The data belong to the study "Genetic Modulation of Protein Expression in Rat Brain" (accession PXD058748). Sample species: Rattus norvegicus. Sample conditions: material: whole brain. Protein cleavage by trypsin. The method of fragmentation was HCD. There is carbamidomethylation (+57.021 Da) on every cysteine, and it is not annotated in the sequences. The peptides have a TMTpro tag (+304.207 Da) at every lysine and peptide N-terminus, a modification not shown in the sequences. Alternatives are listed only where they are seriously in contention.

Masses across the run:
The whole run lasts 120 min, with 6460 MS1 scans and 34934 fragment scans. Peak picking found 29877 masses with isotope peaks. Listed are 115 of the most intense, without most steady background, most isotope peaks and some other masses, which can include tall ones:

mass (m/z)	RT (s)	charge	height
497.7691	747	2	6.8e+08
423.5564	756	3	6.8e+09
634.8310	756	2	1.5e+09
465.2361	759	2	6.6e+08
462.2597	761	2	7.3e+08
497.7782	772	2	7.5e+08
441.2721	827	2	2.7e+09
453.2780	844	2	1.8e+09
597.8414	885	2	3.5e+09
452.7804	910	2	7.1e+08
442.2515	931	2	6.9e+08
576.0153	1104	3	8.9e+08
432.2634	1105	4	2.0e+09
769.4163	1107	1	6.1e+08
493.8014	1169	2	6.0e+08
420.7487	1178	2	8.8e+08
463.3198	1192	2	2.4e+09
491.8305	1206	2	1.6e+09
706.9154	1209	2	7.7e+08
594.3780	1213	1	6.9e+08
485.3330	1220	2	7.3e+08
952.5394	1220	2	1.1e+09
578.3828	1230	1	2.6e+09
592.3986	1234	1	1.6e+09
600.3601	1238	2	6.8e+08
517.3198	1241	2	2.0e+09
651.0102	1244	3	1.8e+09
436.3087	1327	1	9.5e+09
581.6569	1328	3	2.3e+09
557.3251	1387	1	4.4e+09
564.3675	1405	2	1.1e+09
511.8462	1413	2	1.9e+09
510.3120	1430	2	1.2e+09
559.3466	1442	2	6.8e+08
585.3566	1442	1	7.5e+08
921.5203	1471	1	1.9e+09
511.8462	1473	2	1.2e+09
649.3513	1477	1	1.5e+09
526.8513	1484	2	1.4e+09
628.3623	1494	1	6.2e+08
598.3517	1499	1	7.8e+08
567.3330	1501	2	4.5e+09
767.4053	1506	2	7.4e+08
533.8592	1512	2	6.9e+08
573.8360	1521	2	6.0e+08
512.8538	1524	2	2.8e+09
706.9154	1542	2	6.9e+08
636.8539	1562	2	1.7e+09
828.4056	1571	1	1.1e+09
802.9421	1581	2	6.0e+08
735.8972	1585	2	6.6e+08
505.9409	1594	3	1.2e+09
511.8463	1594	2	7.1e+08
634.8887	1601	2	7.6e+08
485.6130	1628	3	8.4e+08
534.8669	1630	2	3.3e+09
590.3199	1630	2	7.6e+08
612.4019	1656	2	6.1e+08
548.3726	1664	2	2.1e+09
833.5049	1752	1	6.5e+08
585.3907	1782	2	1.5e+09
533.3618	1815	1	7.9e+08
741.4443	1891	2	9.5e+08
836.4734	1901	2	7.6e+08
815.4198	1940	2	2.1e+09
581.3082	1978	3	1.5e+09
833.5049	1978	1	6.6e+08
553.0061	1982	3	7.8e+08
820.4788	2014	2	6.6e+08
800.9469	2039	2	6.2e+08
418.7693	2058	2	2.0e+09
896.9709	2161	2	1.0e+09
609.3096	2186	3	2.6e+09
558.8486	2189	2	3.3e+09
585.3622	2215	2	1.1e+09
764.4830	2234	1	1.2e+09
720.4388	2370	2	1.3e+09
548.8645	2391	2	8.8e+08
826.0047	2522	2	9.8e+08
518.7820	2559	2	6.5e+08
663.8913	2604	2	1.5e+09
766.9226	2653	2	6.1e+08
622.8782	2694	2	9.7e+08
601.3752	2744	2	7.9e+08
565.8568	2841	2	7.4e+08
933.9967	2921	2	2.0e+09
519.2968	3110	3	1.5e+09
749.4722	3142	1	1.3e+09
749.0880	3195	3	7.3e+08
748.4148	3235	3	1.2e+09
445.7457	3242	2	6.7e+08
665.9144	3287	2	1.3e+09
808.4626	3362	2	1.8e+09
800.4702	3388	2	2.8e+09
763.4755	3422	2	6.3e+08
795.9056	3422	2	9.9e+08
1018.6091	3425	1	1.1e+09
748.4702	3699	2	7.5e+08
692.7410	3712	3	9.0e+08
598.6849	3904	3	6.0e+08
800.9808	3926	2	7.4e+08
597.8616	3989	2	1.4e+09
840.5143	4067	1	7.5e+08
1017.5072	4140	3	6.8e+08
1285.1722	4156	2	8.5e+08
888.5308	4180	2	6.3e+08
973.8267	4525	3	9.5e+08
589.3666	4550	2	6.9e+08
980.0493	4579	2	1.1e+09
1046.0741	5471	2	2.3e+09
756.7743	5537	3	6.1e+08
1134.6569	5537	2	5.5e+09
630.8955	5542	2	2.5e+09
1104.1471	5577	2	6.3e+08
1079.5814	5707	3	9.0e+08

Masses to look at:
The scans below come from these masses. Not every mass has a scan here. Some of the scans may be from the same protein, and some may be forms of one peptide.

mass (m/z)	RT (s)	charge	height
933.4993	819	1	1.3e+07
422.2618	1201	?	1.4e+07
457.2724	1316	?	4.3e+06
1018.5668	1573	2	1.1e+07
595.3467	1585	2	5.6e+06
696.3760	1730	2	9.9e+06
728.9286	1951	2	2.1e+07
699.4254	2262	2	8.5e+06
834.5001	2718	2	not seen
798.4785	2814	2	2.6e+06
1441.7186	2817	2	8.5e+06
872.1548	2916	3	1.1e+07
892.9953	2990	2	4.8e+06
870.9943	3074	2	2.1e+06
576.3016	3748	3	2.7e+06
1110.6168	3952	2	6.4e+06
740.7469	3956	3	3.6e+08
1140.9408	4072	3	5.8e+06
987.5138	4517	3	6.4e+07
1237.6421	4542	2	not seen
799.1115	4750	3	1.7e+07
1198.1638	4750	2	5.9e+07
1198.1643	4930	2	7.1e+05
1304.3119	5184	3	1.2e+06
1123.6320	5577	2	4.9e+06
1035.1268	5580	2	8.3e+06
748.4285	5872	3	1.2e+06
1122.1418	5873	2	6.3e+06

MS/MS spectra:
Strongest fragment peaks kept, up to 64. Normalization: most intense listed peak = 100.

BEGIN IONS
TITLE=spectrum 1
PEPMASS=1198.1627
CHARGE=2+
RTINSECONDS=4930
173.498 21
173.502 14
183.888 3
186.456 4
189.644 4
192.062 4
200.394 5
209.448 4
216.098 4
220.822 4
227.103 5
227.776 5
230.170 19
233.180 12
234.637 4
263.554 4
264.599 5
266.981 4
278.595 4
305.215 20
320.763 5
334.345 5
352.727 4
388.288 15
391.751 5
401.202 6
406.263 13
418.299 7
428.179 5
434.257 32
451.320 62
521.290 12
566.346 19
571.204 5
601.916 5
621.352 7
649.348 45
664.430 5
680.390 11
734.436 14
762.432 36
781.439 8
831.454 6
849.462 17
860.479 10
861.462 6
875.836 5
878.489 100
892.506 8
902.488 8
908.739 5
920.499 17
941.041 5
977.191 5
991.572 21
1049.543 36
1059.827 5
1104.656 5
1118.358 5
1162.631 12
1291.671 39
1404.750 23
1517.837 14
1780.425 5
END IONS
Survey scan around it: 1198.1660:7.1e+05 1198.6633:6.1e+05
Potential peptides:
- ESQISAEIELLPTNDK (0.99)
Source protein: AP-2 complex subunit mu (Ap2m1, P84092)
Peak annotations: 451.320 (y1); 566.346 (y2); 680.390 (y3); 781.439 (y4); 878.489 (y5); 991.572 (y6); 1104.656 (y7); 434.257 (b1); 521.290 (b2); 649.348 (b3); 762.432 (b4); 849.462 (b5); 920.499 (b6); 1049.543 (b7); 1162.631 (b8); 1291.671 (b9); 1404.750 (b10); 1517.837 (b11); 860.479 (y5-H2O); 861.462 (y5-NH3); 831.454 (b5-H2O); 902.488 (b6-H2O); 406.263 (a1); 621.352 (a3); 734.436 (a4); 892.506 (a6); 216.098 (SQ internal); 401.202 (ISAE internal); 428.179 (PTND internal); 305.215 (intact tag)

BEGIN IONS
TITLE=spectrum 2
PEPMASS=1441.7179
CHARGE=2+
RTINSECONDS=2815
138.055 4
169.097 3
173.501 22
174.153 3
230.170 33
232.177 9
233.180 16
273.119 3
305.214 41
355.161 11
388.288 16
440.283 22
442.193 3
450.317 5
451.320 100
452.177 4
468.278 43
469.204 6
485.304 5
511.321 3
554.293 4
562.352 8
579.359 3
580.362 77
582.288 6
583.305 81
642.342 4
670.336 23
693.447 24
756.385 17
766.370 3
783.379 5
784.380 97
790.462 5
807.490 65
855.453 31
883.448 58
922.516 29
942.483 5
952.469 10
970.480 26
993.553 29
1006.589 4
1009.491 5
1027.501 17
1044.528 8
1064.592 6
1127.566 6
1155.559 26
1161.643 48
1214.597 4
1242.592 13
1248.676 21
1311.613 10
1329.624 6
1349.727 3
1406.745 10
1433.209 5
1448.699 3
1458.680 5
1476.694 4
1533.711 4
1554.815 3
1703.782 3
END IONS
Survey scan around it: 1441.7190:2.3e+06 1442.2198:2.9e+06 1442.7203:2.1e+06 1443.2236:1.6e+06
Potential peptides:
- YDSNVSGQSSFGTSPAADNIEK (0.99)
Source protein: OCIA domain-containing protein 1 (Ociad1, Q5XIG4)
Peak annotations: 451.320 (y1); 580.362 (y2); 693.447 (y3); 807.490 (y4); 922.516 (y5); 993.553 (y6); 1064.592 (y7); 1161.643 (y8); 1248.676 (y9); 1349.727 (y10); 1406.745 (y11); 468.278 (b1); 583.305 (b2); 670.336 (b3); 784.380 (b4); 883.448 (b5); 970.480 (b6); 1027.501 (b7); 1155.559 (b8); 1242.592 (b9); 1329.624 (b10); 1476.694 (b11); 1533.711 (b12); 562.352 (y2-H2O); 790.462 (y4-NH3); 766.370 (b4-H2O); 952.469 (b6-H2O); 1009.491 (b7-H2O); 1311.613 (b10-H2O); 1458.680 (b11-H2O); 1703.782 (b14-H2O); 440.283 (a1); 642.342 (a3); 756.385 (a4); 855.453 (a5); 942.483 (a6); 1127.566 (a8); 1214.597 (a9); 1448.699 (a11); 1433.209 (parent-NH3²⁺); 169.097 (PA internal); 273.119 (SGQ internal); 355.161 (PAAD internal); 469.204 (PAADN internal); 582.288 (PAADNI internal); 305.214 (intact tag)

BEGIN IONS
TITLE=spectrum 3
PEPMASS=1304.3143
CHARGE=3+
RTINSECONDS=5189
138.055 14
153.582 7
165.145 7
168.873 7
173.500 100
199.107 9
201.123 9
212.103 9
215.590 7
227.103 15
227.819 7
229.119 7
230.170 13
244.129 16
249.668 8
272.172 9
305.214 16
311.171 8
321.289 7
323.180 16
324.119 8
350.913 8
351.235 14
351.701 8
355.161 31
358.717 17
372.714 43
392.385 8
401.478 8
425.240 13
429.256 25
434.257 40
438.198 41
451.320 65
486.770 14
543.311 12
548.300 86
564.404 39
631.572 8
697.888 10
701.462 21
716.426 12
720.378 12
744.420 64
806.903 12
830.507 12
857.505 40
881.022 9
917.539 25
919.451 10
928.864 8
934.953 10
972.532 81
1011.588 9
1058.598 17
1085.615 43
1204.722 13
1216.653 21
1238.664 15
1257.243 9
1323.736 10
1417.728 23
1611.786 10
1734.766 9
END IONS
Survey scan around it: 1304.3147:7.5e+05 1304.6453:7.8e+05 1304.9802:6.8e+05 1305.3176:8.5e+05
Potential peptides:
- ENPVLDIMSNPEQTVAEQGDSNSSFSEHLK (0.99)
Source protein: TP53-binding protein 1 (Tp53bp1, F1M842)
Peak annotations: 451.320 (y1); 564.404 (y2); 701.462 (y3); 351.235 (y3²⁺); 830.507 (y4); 917.539 (y5); 1238.664 (y8); 720.378 (y10²⁺); 1611.786 (y12); 934.953 (y14²⁺); 434.257 (b1); 548.300 (b2); 744.420 (b4); 857.505 (b5); 972.532 (b6); 1085.615 (b7); 1216.653 (b8); 1417.728 (b10); 716.426 (a4); 199.107 (PE-CO internal); 201.123 (TV internal); 212.103 (NP internal); 227.103 (PE internal); 229.119 (LD internal); 311.171 (NPV internal); 355.161 (PEQ internal); 425.240 (PVLD internal); 305.214 (intact tag)

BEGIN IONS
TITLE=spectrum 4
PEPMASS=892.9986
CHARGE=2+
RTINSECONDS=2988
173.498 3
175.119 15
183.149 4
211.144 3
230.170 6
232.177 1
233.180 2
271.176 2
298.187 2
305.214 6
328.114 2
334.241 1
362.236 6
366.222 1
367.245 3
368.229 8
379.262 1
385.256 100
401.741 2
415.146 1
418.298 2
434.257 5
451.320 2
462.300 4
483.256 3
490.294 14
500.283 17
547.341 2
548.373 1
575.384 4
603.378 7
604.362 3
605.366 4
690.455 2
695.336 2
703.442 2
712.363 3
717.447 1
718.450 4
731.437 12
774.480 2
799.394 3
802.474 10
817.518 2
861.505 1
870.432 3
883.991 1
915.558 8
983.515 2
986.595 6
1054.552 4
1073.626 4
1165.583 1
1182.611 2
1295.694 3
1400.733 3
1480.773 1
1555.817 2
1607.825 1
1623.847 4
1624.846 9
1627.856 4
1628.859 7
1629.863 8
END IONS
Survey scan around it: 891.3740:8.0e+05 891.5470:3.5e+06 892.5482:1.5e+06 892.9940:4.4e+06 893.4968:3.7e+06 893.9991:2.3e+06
Potential peptides:
- GQIQALASPDDPIR (0.99)
Source protein: T-complex 11 like 1 (Tcp11l1, A0A8I5ZPS2)
Peak annotations: 175.119 (y1); 385.256 (y3); 500.283 (y4); 712.363 (y6); 799.394 (y7); 870.432 (y8); 983.515 (y9); 1054.552 (y10); 1182.611 (y11); 1295.694 (y12); 362.236 (b1); 490.294 (b2); 603.378 (b3); 731.437 (b4); 802.474 (b5); 915.558 (b6); 986.595 (b7); 1073.626 (b8); 1400.733 (b11); 271.176 (y2-NH3); 367.245 (y3-H2O); 368.229 (y3-NH3); 483.256 (y4-NH3); 695.336 (y6-NH3); 1165.583 (y11-NH3); 1480.773 (b12-NH3); 334.241 (a1); 462.300 (a2); 575.384 (a3); 703.442 (a4); 774.480 (a5); 883.991 (parent-H2O²⁺); 183.149 (PI-CO internal); 211.144 (PI internal); 328.114 (PDD internal); 415.146 (SPDD internal); 305.214 (intact tag)

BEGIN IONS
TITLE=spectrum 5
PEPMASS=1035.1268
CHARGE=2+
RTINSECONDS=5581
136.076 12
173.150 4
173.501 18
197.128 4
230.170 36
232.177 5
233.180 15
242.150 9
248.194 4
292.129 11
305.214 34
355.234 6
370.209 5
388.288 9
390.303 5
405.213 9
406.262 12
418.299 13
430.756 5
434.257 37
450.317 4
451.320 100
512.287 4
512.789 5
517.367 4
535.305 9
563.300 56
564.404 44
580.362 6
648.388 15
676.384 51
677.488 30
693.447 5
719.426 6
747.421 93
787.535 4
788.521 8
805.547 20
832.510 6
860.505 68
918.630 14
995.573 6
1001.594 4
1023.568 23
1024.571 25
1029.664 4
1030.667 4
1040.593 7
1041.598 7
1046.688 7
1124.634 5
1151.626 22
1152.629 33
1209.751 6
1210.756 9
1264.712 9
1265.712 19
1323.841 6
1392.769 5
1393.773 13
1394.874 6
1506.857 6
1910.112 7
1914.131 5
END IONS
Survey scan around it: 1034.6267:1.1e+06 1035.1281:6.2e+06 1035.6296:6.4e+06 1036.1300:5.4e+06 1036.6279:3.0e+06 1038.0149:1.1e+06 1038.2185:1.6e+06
Potential peptides:
- EELALYQIQLLK (0.99)
Source protein: Bifunctional coenzyme A synthase (Coasy, Q5XIA5)
Peak annotations: 451.320 (y1); 564.404 (y2); 677.488 (y3); 805.547 (y4); 918.630 (y5); 1046.688 (y6); 1209.751 (y7); 434.257 (b1); 563.300 (b2); 676.384 (b3); 747.421 (b4); 860.505 (b5); 1023.568 (b6); 1151.626 (b7); 1264.712 (b8); 1392.769 (b9); 787.535 (y4-H2O); 788.521 (y4-NH3); 1029.664 (y6-NH3); 406.262 (a1); 535.305 (a2); 648.388 (a3); 719.426 (a4); 832.510 (a5); 995.573 (a6); 242.150 (QI internal); 292.129 (YQ internal); 355.234 (IQL internal); 370.209 (QIQ internal); 405.213 (LYQ internal); 136.076 (immonium Y); 305.214 (intact tag); 1024.571 (b6+i); 1030.667 (y6-NH3+i)

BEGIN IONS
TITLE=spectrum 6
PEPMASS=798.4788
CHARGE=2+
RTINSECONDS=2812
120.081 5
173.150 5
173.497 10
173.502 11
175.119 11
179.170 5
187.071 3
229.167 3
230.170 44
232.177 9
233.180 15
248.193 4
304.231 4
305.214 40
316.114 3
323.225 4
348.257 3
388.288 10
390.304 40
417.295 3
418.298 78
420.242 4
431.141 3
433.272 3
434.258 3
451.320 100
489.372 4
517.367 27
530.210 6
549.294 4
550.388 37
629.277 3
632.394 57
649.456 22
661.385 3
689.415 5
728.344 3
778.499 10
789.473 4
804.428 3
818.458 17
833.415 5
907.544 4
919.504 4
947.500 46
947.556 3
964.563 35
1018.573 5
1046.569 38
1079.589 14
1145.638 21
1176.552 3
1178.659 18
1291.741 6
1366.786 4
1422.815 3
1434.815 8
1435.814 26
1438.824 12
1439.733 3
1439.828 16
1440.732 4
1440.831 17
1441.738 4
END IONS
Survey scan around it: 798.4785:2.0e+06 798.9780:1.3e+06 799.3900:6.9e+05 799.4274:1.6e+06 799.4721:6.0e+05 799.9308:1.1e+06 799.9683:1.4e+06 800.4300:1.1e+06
Potential peptides:
- IVDGEEVVK (0.99)
Source protein: Dedicator of cytokinesis 2 (Dock2, A0A8I5ZRT6)
Peak annotations: 451.320 (y1); 550.388 (y2); 649.456 (y3); 778.499 (y4); 907.544 (y5); 964.563 (y6); 1079.589 (y7); 1178.659 (y8); 418.298 (b1); 517.367 (b2); 632.394 (b3); 689.415 (b4); 818.458 (b5); 947.500 (b6); 1046.569 (b7); 1145.638 (b8); 390.304 (a1); 489.372 (a2); 919.504 (a6); 1018.573 (a7); 789.473 (parent-H2O²⁺); 187.071 (GE internal); 316.114 (GEE internal); 431.141 (DGEE internal); 305.214 (intact tag)

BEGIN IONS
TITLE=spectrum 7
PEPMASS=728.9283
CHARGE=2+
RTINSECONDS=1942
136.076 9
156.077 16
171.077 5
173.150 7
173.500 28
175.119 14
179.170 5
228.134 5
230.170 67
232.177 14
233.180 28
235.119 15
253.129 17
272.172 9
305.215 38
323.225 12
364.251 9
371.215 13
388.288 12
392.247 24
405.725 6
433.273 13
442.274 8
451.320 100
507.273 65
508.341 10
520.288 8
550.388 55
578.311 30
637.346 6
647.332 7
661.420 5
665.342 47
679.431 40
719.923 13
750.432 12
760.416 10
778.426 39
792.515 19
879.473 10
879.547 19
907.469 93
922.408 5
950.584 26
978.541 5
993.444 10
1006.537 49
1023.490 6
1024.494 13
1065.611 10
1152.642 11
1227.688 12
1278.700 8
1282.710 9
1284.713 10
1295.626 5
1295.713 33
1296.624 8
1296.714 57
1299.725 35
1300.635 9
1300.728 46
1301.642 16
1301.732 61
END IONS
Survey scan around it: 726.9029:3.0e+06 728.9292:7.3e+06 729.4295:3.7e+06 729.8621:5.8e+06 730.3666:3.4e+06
Potential peptides:
- SDASLEVK (0.99)
Source protein: MAP7 domain-containing protein 2 (Map7d2, D4A4L4)
Peak annotations: 451.320 (y1); 550.388 (y2); 679.431 (y3); 792.515 (y4); 879.547 (y5); 950.584 (y6); 1065.611 (y7); 392.247 (b1); 507.273 (b2); 578.311 (b3); 665.342 (b4); 778.426 (b5); 907.469 (b6); 1006.537 (b7); 661.420 (y3-H2O); 647.332 (b4-H2O); 760.416 (b5-H2O); 364.251 (a1); 637.346 (a4); 750.432 (a5); 879.473 (a6); 978.541 (a7); 719.923 (parent-H2O²⁺); 305.215 (intact tag)

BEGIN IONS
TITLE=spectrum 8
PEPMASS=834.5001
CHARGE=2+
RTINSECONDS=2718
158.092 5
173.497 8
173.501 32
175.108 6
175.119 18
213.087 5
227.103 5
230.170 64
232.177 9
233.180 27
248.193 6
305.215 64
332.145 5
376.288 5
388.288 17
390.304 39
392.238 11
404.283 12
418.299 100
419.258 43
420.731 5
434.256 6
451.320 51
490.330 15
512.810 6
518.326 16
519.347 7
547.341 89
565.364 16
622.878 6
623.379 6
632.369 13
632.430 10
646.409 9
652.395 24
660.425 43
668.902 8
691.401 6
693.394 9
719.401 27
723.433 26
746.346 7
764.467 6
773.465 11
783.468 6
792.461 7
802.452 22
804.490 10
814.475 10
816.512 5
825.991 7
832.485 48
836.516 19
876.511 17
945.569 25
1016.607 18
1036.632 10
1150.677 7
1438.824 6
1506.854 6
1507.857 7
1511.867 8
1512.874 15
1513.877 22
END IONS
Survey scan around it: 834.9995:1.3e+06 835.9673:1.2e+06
Potential peptides:
- NVNSIIASNK (0.99)
Source protein: Calmodulin-lysine N-methyltransferase (Camkmt, B0K012)
Peak annotations: 451.320 (y1); 565.364 (y2); 652.395 (y3); 723.433 (y4); 836.516 (y5); 1036.632 (y7); 1150.677 (y8); 419.258 (b1); 518.326 (b2); 632.369 (b3); 719.401 (b4); 832.485 (b5); 945.569 (b6); 1016.607 (b7); 814.475 (b5-H2O); 490.330 (a2); 804.490 (a5); 825.991 (parent-NH3²⁺); 305.215 (intact tag)

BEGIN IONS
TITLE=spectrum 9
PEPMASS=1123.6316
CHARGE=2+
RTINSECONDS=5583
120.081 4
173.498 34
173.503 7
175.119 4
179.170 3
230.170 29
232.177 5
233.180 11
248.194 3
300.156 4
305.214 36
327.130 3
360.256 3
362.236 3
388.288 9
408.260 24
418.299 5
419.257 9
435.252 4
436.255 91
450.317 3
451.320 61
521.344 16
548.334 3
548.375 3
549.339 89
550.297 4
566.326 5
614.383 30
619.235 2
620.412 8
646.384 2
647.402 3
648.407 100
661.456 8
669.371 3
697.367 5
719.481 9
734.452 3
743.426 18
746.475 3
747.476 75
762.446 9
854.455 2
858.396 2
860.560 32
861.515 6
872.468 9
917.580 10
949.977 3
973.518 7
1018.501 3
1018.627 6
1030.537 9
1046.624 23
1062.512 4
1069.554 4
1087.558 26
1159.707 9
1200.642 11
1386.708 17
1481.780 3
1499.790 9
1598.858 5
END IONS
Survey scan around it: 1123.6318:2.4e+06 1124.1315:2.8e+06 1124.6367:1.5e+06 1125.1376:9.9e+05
Potential peptides:
- MIVVLGEIGGTEEYK (0.99)
Source protein: ATP-citrate synthase (Acly, P16638)
Peak annotations: 451.320 (y1); 614.383 (y2); 743.426 (y3); 872.468 (y4); 973.518 (y5); 1030.537 (y6); 1087.558 (y7); 1200.642 (y8); 1386.708 (y10); 1499.790 (y11); 1598.858 (y12); 436.255 (b1); 549.339 (b2); 648.407 (b3); 747.476 (b4); 860.560 (b5); 917.580 (b6); 1046.624 (b7); 1159.707 (b8); 854.455 (y4-H2O); 1069.554 (y7-H2O); 1481.780 (y11-H2O); 408.260 (a1); 521.344 (a2); 620.412 (a3); 719.481 (a4); 1018.627 (a7); 300.156 (LGE internal); 305.214 (intact tag)

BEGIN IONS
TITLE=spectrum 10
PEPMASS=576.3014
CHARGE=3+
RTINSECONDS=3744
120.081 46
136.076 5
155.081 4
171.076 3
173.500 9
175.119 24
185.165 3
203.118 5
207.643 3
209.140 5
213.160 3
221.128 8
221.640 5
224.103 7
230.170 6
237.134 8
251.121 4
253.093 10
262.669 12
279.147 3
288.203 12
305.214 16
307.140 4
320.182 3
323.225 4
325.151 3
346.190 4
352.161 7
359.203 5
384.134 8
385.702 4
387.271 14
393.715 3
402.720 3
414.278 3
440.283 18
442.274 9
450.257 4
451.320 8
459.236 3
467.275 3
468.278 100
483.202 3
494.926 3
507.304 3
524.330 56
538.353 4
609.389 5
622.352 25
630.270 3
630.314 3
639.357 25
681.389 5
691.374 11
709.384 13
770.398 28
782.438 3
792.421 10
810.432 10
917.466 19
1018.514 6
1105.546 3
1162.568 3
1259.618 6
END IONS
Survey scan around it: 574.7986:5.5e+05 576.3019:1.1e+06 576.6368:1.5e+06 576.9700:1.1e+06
Potential peptides:
- YPGSTFMDHVLR (0.99)
Source protein: ATP-citrate synthase (Acly, P16638)
Peak annotations: 175.119 (y1); 288.203 (y2); 387.271 (y3); 524.330 (y4); 262.669 (y4²⁺); 639.357 (y5); 320.182 (y5²⁺); 770.398 (y6); 385.702 (y6²⁺); 917.466 (y7); 459.236 (y7²⁺); 1018.514 (y8); 1105.546 (y9); 1162.568 (y10); 1259.618 (y11); 630.314 (y11²⁺); 468.278 (b1); 622.352 (b3); 709.384 (b4); 810.432 (b5); 507.304 (y4-NH3); 691.374 (b4-H2O); 792.421 (b5-H2O); 440.283 (a1); 681.389 (a4); 782.438 (a5); 155.081 (PG internal); 185.165 (VL-CO internal); 209.140 (HV-CO internal); 213.160 (VL internal); 237.134 (HV internal); 253.093 (DH internal); 352.161 (DHV internal); 384.134 (MDH internal); 483.202 (MDHV internal); 120.081 (immonium F); 136.076 (immonium Y); 305.214 (intact tag)

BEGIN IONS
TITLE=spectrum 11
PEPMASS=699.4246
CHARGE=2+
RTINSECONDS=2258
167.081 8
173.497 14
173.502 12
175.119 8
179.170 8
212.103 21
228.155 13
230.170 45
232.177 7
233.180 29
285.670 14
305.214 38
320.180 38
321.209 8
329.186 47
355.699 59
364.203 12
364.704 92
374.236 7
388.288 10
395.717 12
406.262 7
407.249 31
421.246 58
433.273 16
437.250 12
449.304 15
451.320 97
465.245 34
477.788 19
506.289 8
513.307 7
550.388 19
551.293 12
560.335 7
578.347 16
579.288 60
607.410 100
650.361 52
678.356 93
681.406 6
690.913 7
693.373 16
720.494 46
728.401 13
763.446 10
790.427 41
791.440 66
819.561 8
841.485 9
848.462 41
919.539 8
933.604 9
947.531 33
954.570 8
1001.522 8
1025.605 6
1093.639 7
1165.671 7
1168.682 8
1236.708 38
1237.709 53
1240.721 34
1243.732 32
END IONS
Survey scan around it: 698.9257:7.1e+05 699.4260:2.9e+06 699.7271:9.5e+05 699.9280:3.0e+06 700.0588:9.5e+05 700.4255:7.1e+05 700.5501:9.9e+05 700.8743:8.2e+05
Potential peptides:
- CNVIGVK (0.99)
Source protein: Mitochondrial Rho GTPase (Rhot1, A1L1L6)
Peak annotations: 451.320 (y1); 550.388 (y2); 607.410 (y3); 720.494 (y4); 819.561 (y5); 933.604 (y6); 465.245 (b1); 579.288 (b2); 678.356 (b3); 791.440 (b4); 848.462 (b5); 947.531 (b6); 437.250 (a1); 551.293 (a2); 650.361 (a3); 763.446 (a4); 919.539 (a6); 690.913 (parent-NH3²⁺); 305.214 (intact tag)

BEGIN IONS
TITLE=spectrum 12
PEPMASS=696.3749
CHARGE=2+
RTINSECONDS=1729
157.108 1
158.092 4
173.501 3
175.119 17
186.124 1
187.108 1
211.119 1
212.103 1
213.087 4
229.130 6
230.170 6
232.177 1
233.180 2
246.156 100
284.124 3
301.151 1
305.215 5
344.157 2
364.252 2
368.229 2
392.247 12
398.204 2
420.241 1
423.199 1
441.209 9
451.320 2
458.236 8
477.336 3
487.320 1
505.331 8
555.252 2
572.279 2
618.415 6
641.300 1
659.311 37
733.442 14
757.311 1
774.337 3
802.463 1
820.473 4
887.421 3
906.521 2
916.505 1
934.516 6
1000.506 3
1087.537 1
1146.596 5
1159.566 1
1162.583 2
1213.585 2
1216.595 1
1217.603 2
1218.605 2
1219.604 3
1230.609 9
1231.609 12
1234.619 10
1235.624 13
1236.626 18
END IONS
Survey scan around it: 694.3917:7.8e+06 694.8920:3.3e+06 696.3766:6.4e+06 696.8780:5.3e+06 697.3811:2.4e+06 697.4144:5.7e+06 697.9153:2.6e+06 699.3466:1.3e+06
Potential peptides:
- SILDSNPDAR (0.99)
Source protein: MTOR-associated protein MEAK7 (Meak7, A0ABK0LQB5)
Peak annotations: 175.119 (y1); 246.156 (y2); 458.236 (y4); 572.279 (y5); 659.311 (y6); 774.337 (y7); 887.421 (y8); 1000.506 (y9); 392.247 (b1); 505.331 (b2); 618.415 (b3); 733.442 (b4); 820.473 (b5); 934.516 (b6); 1146.596 (b8); 157.108 (y1-H2O); 158.092 (y1-NH3); 229.130 (y2-NH3); 344.157 (y3-NH3); 441.209 (y4-NH3); 555.252 (y5-NH3); 641.300 (y6-H2O); 757.311 (y7-NH3); 487.320 (b2-H2O); 802.463 (b5-H2O); 916.505 (b6-H2O); 364.252 (a1); 477.336 (a2); 906.521 (a6); 212.103 (NP internal); 213.087 (PD internal); 284.124 (PDA internal); 305.215 (intact tag)

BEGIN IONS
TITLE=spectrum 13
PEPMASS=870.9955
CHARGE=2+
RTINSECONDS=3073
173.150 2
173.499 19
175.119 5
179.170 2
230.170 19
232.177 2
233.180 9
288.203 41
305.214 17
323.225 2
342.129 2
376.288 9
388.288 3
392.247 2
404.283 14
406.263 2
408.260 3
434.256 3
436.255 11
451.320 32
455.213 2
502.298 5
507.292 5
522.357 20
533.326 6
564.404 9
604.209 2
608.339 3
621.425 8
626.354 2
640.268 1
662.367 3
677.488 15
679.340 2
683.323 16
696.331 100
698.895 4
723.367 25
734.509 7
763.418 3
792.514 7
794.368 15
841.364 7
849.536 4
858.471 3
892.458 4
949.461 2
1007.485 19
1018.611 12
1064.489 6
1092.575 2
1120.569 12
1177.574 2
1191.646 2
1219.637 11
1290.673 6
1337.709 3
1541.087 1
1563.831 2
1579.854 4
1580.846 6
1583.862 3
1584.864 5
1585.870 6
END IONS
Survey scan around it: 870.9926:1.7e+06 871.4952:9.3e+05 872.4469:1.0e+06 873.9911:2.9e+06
Potential peptides:
- VCVNDDLVAK (0.99)
Source protein: Putative ATP-dependent RNA helicase TDRD12 (Tdrd12, F1LTR3)
Peak annotations: 451.320 (y1); 522.357 (y2); 621.425 (y3); 734.509 (y4); 849.536 (y5); 1337.709 (y9); 404.283 (b1); 892.458 (b5); 1007.485 (b6); 1120.569 (b7); 1219.637 (b8); 1290.673 (b9); 376.288 (a1); 1092.575 (a7); 1191.646 (a8); 305.214 (intact tag)

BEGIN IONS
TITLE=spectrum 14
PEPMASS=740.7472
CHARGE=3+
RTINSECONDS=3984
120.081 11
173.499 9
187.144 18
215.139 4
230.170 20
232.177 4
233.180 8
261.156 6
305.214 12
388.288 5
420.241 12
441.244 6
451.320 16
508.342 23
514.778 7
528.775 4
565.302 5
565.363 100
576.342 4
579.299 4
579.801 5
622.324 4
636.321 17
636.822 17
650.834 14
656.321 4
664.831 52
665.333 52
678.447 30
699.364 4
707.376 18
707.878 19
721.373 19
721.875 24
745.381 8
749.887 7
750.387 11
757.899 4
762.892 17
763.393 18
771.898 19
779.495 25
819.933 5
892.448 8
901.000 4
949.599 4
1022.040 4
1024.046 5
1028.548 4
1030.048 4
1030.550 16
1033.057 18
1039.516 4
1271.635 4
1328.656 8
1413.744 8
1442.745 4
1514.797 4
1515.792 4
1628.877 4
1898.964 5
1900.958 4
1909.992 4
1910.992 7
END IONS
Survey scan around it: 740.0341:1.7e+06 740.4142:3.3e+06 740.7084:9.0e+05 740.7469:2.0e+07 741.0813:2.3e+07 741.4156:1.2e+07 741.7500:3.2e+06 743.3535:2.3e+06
Potential peptides:
- DREGFFTNGLTLGGK (0.99)
Source protein: Profilin-2 (Pfn2, Q9EPC6)
Peak annotations: 451.320 (y1); 508.342 (y2); 565.363 (y3); 678.447 (y4); 779.495 (y5); 949.599 (y7); 901.000 (y14²⁺); 420.241 (b1); 576.342 (b2); 528.775 (b6²⁺); 579.299 (b7²⁺); 1271.635 (b8); 636.321 (b8²⁺); 1328.656 (b9); 664.831 (b9²⁺); 721.373 (b10²⁺); 771.898 (b11²⁺); 745.381 (b4-NH3); 892.448 (b5-NH3); 1039.516 (b6-NH3); 656.321 (b9-NH3²⁺); 762.892 (b11-H2O²⁺); 819.933 (b12-NH3²⁺); 187.144 (LT-CO internal); 215.139 (LT internal); 120.081 (immonium F); 305.214 (intact tag); 579.801 (b7²⁺+i); 636.822 (b8²⁺+i); 665.333 (b9²⁺+i); 721.875 (b10²⁺+i); 763.393 (b11-H2O²⁺+i)

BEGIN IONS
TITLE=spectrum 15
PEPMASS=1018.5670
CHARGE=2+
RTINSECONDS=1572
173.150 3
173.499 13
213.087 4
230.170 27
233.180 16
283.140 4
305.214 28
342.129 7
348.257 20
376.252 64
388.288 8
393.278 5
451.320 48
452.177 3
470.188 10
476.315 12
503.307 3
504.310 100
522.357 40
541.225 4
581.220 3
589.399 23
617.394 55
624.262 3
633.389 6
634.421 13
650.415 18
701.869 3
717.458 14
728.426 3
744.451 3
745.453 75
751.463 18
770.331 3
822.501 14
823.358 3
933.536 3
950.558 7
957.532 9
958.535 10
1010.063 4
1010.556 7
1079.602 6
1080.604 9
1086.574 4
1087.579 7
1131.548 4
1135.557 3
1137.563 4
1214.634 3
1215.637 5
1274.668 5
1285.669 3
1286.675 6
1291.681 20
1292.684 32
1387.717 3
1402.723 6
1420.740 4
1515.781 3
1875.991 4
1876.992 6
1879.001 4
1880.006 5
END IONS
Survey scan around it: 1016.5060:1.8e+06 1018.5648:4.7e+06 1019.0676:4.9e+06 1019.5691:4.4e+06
Potential peptides:
- AQIQPDEQATQAK (0.99)
Source protein: A-kinase anchor protein 5 (Akap5, P24587)
Peak annotations: 451.320 (y1); 522.357 (y2); 650.415 (y3); 751.463 (y4); 822.501 (y5); 950.558 (y6); 1079.602 (y7); 1291.681 (y9); 376.252 (b1); 504.310 (b2); 617.394 (b3); 745.453 (b4); 957.532 (b6); 1086.574 (b7); 1214.634 (b8); 1285.669 (b9); 633.389 (y3-NH3); 933.536 (y6-NH3); 1402.723 (y10-NH3); 728.426 (b4-NH3); 348.257 (a1); 476.315 (a2); 589.399 (a3); 717.458 (a4); 1010.063 (parent-NH3²⁺); 213.087 (PD internal); 342.129 (PDE internal); 470.188 (QPDE internal); 541.225 (PDEQA internal); 305.214 (intact tag); 958.535 (b6+i); 1010.556 (parent-NH3²⁺+i)

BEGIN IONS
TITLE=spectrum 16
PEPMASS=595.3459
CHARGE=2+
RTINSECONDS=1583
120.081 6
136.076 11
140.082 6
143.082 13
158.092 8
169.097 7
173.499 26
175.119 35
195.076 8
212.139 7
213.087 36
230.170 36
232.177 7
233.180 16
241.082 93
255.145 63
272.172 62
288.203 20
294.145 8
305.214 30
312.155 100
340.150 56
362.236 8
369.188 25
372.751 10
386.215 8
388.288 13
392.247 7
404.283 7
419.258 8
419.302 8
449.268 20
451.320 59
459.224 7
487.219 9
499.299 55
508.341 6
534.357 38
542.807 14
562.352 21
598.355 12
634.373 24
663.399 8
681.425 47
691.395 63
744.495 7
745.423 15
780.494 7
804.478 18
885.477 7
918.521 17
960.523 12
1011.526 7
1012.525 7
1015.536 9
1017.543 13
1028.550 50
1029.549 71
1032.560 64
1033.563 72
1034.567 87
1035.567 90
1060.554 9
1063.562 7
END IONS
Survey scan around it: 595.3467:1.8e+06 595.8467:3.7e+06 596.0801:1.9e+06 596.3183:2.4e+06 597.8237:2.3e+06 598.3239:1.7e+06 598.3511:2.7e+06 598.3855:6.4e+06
Potential peptides:
- GSIEINPR (0.99)
Source protein: Quinone oxidoreductase (Cryz, Q6AYT0)
Peak annotations: 175.119 (y1); 272.172 (y2); 386.215 (y3); 499.299 (y4); 362.236 (b1); 449.268 (b2); 562.352 (b3); 691.395 (b4); 804.478 (b5); 918.521 (b6); 158.092 (y1-NH3); 255.145 (y2-NH3); 369.188 (y3-NH3); 534.357 (a3); 663.399 (a4); 305.214 (intact tag)

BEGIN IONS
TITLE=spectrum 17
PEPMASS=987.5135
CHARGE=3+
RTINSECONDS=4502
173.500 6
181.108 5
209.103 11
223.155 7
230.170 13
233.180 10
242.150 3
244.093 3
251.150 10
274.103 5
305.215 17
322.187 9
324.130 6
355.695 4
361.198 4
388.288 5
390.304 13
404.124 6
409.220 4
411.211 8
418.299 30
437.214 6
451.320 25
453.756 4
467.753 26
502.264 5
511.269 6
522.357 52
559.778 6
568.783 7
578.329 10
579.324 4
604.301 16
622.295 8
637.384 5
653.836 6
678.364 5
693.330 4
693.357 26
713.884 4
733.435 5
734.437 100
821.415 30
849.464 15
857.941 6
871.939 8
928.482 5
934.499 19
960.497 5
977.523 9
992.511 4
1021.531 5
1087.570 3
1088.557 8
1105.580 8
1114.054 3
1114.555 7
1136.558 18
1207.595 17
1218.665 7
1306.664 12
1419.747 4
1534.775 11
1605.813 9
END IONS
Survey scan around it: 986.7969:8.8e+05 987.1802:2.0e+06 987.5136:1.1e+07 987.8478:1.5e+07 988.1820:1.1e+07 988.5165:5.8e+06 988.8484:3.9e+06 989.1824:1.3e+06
Potential peptides:
- ICDQISDAVLDAHLQQDPDAK (0.99)
Source protein: S-adenosylmethionine synthase (rCG_56483, A6IAC1)
Peak annotations: 451.320 (y1); 522.357 (y2); 637.384 (y3); 734.437 (y4); 849.464 (y5); 977.523 (y6); 1105.580 (y7); 1218.665 (y8); 678.364 (y9²⁺); 713.884 (y10²⁺); 418.299 (b1); 578.329 (b2); 693.357 (b3); 821.415 (b4); 934.499 (b5); 1021.531 (b6); 1136.558 (b7); 1207.595 (b8); 1306.664 (b9); 1419.747 (b10); 1534.775 (b11); 1605.813 (b12); 871.939 (b13²⁺); 928.482 (b14²⁺); 992.511 (b15²⁺); 1114.054 (b17²⁺); 960.497 (y6-NH3); 1087.570 (y7-H2O); 1088.557 (y7-NH3); 390.304 (a1); 181.108 (AH-CO internal); 209.103 (AH internal); 223.155 (HL-CO internal); 242.150 (QI internal); 244.093 (DQ internal); 251.150 (HL internal); 274.103 (SDA internal); 322.187 (AHL internal); 324.130 (DAH internal); 404.124 (CDQ internal); 437.214 (LDAH internal); 305.215 (intact tag); 1114.555 (b17²⁺+i)

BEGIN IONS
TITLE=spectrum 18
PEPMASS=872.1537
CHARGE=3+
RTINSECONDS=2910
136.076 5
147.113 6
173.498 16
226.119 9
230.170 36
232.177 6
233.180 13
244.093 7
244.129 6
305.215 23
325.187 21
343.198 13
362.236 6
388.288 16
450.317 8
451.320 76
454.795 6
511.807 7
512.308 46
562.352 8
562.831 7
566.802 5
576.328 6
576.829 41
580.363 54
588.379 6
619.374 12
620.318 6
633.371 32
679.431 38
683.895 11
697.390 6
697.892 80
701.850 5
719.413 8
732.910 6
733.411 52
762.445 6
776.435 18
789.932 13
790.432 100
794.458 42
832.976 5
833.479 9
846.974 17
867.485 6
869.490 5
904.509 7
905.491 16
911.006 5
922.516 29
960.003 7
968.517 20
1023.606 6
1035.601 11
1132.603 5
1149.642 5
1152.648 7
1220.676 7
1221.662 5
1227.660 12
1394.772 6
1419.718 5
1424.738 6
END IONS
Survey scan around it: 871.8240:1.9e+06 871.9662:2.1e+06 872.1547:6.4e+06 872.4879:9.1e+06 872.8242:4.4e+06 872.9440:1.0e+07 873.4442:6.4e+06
Potential peptides:
- GKNDELEANIQDVEK (0.99)
Source protein: High mobility group nucleosome-binding domain-containing protein 5 (Hmgn5, B4F777)
Peak annotations: 451.320 (y1); 580.363 (y2); 679.431 (y3); 794.458 (y4); 922.516 (y5); 1035.601 (y6); 1149.642 (y7); 1220.676 (y8); 362.236 (b1); 454.795 (b3²⁺); 1023.606 (b4); 512.308 (b4²⁺); 1152.648 (b5); 576.829 (b5²⁺); 633.371 (b6²⁺); 1394.772 (b7); 697.892 (b7²⁺); 733.411 (b8²⁺); 790.432 (b9²⁺); 846.974 (b10²⁺); 911.006 (b11²⁺); 968.517 (b12²⁺); 562.352 (y2-H2O); 904.509 (y5-H2O); 905.491 (y5-NH3); 960.003 (b12-NH3²⁺); 244.093 (QD internal); 305.215 (intact tag)

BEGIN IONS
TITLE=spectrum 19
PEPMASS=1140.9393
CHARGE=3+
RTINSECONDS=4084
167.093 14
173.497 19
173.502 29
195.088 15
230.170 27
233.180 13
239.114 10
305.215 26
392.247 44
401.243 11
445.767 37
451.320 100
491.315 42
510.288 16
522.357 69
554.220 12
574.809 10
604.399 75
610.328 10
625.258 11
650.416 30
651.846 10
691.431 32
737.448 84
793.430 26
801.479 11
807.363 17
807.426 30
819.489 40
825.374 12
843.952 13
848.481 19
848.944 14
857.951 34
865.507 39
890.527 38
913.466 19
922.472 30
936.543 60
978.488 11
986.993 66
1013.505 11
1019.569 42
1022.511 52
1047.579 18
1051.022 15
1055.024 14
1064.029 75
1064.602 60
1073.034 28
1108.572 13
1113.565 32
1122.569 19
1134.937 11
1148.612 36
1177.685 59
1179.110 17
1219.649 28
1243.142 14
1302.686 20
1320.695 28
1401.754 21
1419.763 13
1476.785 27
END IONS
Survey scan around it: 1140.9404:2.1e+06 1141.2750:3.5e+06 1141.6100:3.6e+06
Potential peptides:
- SVLSQAEEATVGHTEEATVIQAQSQAK (0.99)
Source protein: A-kinase anchor protein 5 (Akap5, P24587)
Peak annotations: 451.320 (y1); 522.357 (y2); 650.416 (y3); 737.448 (y4); 865.507 (y5); 936.543 (y6); 1064.602 (y7); 1177.685 (y8); 392.247 (b1); 491.315 (b2); 604.399 (b3); 691.431 (b4); 819.489 (b5); 890.527 (b6); 1019.569 (b7); 1148.612 (b8); 1219.649 (b9); 1320.695 (b10); 1419.763 (b11); 1476.785 (b12); 807.426 (b13²⁺); 857.951 (b14²⁺); 922.472 (b15²⁺); 986.993 (b16²⁺); 1022.511 (b17²⁺); 1073.034 (b18²⁺); 1122.569 (b19²⁺); 1179.110 (b20²⁺); 1243.142 (b21²⁺); 848.481 (y5-NH3); 1047.579 (y7-NH3); 801.479 (b5-H2O); 1302.686 (b10-H2O); 1401.754 (b11-H2O); 848.944 (b14-H2O²⁺); 913.466 (b15-H2O²⁺); 978.488 (b16-NH3²⁺); 1013.505 (b17-H2O²⁺); 1064.029 (b18-H2O²⁺); 1113.565 (b19-H2O²⁺); 1134.937 (parent-H2O³⁺); 167.093 (GH-CO internal); 195.088 (GH internal); 239.114 (HT internal); 305.215 (intact tag)

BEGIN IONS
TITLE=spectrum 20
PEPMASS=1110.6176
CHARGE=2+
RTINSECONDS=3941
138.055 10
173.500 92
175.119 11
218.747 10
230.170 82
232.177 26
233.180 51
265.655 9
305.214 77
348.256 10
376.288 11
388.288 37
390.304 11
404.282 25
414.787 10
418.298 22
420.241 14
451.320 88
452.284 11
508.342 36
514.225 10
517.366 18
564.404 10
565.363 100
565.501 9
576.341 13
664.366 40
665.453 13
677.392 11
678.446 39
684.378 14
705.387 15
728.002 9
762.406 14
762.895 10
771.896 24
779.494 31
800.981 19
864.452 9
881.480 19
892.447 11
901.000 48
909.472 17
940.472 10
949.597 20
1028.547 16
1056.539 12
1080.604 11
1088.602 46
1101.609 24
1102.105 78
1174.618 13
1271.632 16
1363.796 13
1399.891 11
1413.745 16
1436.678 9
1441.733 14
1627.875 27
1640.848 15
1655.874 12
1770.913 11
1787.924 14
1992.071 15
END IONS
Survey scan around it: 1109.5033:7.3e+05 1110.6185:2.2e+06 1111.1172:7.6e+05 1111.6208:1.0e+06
The same neutral mass as scan 14, in a different charge state. The peaks in common include scan 14's b11²⁺, y1, y2, y3, y4, y5, y7 and y14²⁺.
Potential peptides:
- DREGFFTNGLTLGGK (0.99)
Source protein: Profilin-2 (Pfn2, Q9EPC6)
Peak annotations: 451.320 (y1); 508.342 (y2); 565.363 (y3); 678.446 (y4); 779.494 (y5); 949.597 (y7); 901.000 (y14²⁺); 420.241 (b1); 576.341 (b2); 705.387 (b3); 762.406 (b4); 909.472 (b5); 1056.539 (b6); 1271.632 (b8); 1441.733 (b10); 771.896 (b11²⁺); 1655.874 (b12); 1627.875 (y13-NH3); 892.447 (b5-NH3); 762.895 (b11-H2O²⁺); 677.392 (a3); 881.480 (a5); 1028.547 (a6); 1413.745 (a10); 1101.609 (parent-H2O²⁺); 1102.105 (parent-NH3²⁺); 305.214 (intact tag)

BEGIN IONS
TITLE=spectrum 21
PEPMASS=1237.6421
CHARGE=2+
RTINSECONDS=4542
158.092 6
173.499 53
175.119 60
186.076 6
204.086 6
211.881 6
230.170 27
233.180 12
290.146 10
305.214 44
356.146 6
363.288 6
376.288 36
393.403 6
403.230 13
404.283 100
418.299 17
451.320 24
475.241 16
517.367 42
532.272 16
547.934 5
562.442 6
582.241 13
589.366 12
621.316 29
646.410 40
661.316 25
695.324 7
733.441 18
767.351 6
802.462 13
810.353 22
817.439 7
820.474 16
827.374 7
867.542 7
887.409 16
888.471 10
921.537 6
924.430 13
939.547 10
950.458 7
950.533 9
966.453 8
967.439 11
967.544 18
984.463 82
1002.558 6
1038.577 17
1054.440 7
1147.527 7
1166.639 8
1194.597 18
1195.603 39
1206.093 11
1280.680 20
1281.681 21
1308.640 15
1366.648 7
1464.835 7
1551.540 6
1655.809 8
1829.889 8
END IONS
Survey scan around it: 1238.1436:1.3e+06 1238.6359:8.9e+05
Potential peptides:
- VLESSFAQNPLPPEEELDR (0.99)
Source protein: Zinc fingers and homeoboxes protein 3 (Zhx3, Q80Z36)
Peak annotations: 175.119 (y1); 290.146 (y2); 403.230 (y3); 532.272 (y4); 661.316 (y5); 887.409 (y7); 984.463 (y8); 1194.597 (y10); 1308.640 (y11); 404.283 (b1); 517.367 (b2); 646.410 (b3); 733.441 (b4); 820.474 (b5); 967.544 (b6); 1038.577 (b7); 1166.639 (b8); 1280.680 (b9); 158.092 (y1-NH3); 966.453 (y8-H2O); 967.439 (y8-NH3); 802.462 (b5-H2O); 376.288 (a1); 939.547 (a6); 356.146 (PEE internal); 582.241 (PPEEE internal); 695.324 (PPEEEL internal); 305.214 (intact tag); 1281.681 (b9+i)

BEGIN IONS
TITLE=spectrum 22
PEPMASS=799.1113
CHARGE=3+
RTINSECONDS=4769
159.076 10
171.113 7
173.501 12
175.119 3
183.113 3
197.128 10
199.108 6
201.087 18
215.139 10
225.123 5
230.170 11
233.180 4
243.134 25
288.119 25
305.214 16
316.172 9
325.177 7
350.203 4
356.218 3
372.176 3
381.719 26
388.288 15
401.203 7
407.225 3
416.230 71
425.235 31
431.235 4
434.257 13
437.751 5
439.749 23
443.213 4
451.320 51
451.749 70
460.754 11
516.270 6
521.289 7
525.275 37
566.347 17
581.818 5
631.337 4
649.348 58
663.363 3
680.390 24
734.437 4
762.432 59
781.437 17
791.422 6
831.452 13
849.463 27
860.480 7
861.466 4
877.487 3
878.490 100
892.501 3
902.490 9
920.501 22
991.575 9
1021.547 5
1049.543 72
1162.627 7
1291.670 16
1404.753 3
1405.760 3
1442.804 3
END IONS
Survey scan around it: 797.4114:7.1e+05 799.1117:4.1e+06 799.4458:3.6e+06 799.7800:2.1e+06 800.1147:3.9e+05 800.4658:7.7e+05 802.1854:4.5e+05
The same neutral mass as scan 1, in a different charge state, but 3 min earlier. Recurring here: that scan's b9, b10, y1, y2, y3, y4, y5 and y6.
Potential peptides:
- ESQISAEIELLPTNDK (0.99)
Source protein: AP-2 complex subunit mu (Ap2m1, P84092)
Peak annotations: 451.320 (y1); 566.347 (y2); 680.390 (y3); 781.437 (y4); 878.490 (y5); 439.749 (y5²⁺); 991.575 (y6); 434.257 (b1); 521.289 (b2); 649.348 (b3); 762.432 (b4); 849.463 (b5); 920.501 (b6); 1049.543 (b7); 1162.627 (b8); 1291.670 (b9); 1404.753 (b10); 663.363 (y3-NH3); 860.480 (y5-H2O); 861.466 (y5-NH3); 431.235 (y5-NH3²⁺); 631.337 (b3-H2O); 831.452 (b5-H2O); 902.490 (b6-H2O); 734.437 (a4); 892.501 (a6); 1021.547 (a7); 159.076 (SA internal); 171.113 (PT-CO internal); 199.108 (PT internal); 201.087 (AE internal); 215.139 (EI-CO internal); 225.123 (EI-H2O internal); 243.134 (EI internal); 288.119 (SAE internal); 356.218 (IEL internal); 372.176 (EIE internal); 401.203 (ISAE internal); 443.213 (AEIE internal); 305.214 (intact tag); 1405.760 (b10+i)

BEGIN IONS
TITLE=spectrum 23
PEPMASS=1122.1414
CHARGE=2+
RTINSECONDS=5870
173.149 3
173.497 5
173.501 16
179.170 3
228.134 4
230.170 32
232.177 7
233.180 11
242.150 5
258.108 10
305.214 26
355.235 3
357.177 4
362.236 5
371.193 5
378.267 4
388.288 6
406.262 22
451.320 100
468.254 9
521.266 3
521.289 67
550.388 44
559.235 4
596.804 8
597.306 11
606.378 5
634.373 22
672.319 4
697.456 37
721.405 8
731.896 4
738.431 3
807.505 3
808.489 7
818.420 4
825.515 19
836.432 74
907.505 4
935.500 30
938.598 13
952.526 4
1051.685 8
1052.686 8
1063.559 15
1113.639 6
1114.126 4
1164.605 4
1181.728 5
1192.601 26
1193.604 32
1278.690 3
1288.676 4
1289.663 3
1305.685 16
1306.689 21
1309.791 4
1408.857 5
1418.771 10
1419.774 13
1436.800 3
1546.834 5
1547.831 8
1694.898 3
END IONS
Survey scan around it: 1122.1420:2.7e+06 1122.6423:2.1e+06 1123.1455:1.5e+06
Potential peptides:
- TDLSDVQELLQFVK (0.99)
Source protein: Protein O-glucosyltransferase 1 (Poglut1, G3V9D0)
Peak annotations: 451.320 (y1); 550.388 (y2); 697.456 (y3); 825.515 (y4); 938.598 (y5); 1051.685 (y6); 406.262 (b1); 521.289 (b2); 634.373 (b3); 721.405 (b4); 836.432 (b5); 935.500 (b6); 1063.559 (b7); 1192.601 (b8); 1305.685 (b9); 1418.771 (b10); 1546.834 (b11); 807.505 (y4-H2O); 808.489 (y4-NH3); 818.420 (b5-H2O); 378.267 (a1); 606.378 (a3); 907.505 (a6); 1164.605 (a8); 1113.639 (parent-NH3²⁺); 228.134 (VQ internal); 242.150 (LQ internal); 258.108 (QE internal); 355.235 (LLQ internal); 357.177 (VQE internal); 371.193 (QEL internal); 305.214 (intact tag); 1052.686 (y6+i); 1193.604 (b8+i); 1306.689 (b9+i); 1419.774 (b10+i); 1547.831 (b11+i)

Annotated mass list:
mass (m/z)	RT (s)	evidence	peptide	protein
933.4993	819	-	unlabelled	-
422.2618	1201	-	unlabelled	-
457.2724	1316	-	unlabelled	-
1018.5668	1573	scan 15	AQIQPDEQATQAK	Akap5
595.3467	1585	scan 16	GSIEINPR	Cryz
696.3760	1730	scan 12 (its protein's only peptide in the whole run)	SILDSNPDAR	Meak7 (rests on one peptide)
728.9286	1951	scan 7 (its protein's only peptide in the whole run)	SDASLEVK	Map7d2 (rests on one peptide)
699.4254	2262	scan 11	CNVIGVK	Rhot1
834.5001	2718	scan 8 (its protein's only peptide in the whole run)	NVNSIIASNK	Camkmt (rests on one peptide)
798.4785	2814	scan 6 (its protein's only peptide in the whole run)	IVDGEEVVK	Dock2 (rests on one peptide)
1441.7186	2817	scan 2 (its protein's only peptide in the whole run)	YDSNVSGQSSFGTSPAADNIEK	Ociad1 (rests on one peptide)
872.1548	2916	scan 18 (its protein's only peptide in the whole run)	GKNDELEANIQDVEK	Hmgn5 (rests on one peptide)
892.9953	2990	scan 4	GQIQALASPDDPIR	Tcp11l1
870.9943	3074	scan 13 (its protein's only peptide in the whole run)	VCVNDDLVAK	Tdrd12 (rests on one peptide)
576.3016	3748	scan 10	YPGSTFMDHVLR	Acly
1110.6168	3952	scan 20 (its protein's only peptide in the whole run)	DREGFFTNGLTLGGK	Pfn2 (rests on one peptide)
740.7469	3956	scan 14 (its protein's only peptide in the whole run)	DREGFFTNGLTLGGK	Pfn2 (rests on one peptide)
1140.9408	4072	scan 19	SVLSQAEEATVGHTEEATVIQAQSQAK	Akap5
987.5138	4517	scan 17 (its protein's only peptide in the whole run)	ICDQISDAVLDAHLQQDPDAK	S-adenosylmethionine synthase (A6IAC1) (rests on one peptide)
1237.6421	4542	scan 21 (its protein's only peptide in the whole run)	VLESSFAQNPLPPEEELDR	Zhx3 (rests on one peptide)
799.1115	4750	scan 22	ESQISAEIELLPTNDK	Ap2m1
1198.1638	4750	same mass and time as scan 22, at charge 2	ESQISAEIELLPTNDK	Ap2m1
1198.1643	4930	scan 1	ESQISAEIELLPTNDK	Ap2m1
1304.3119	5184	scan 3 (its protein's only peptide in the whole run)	ENPVLDIMSNPEQTVAEQGDSNSSFSEHLK	Tp53bp1 (rests on one peptide)
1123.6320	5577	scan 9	MIVVLGEIGGTEEYK	Acly
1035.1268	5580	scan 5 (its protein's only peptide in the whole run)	EELALYQIQLLK	Coasy (rests on one peptide)
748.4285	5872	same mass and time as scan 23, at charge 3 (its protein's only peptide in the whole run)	TDLSDVQELLQFVK	Poglut1 (rests on one peptide)
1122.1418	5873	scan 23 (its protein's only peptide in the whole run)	TDLSDVQELLQFVK	Poglut1 (rests on one peptide)

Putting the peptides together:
- Scans 9 and 10: 2 peptides of ATP-citrate synthase (Acly, P16638). These scans cover residues 691-702 and 711-725 of its 1100 residues.
- Scans 15 and 19: 2 peptides of A-kinase anchor protein 5 (Akap5, P24587). These scans cover residues 158-170 and 320-346 of its 714 residues.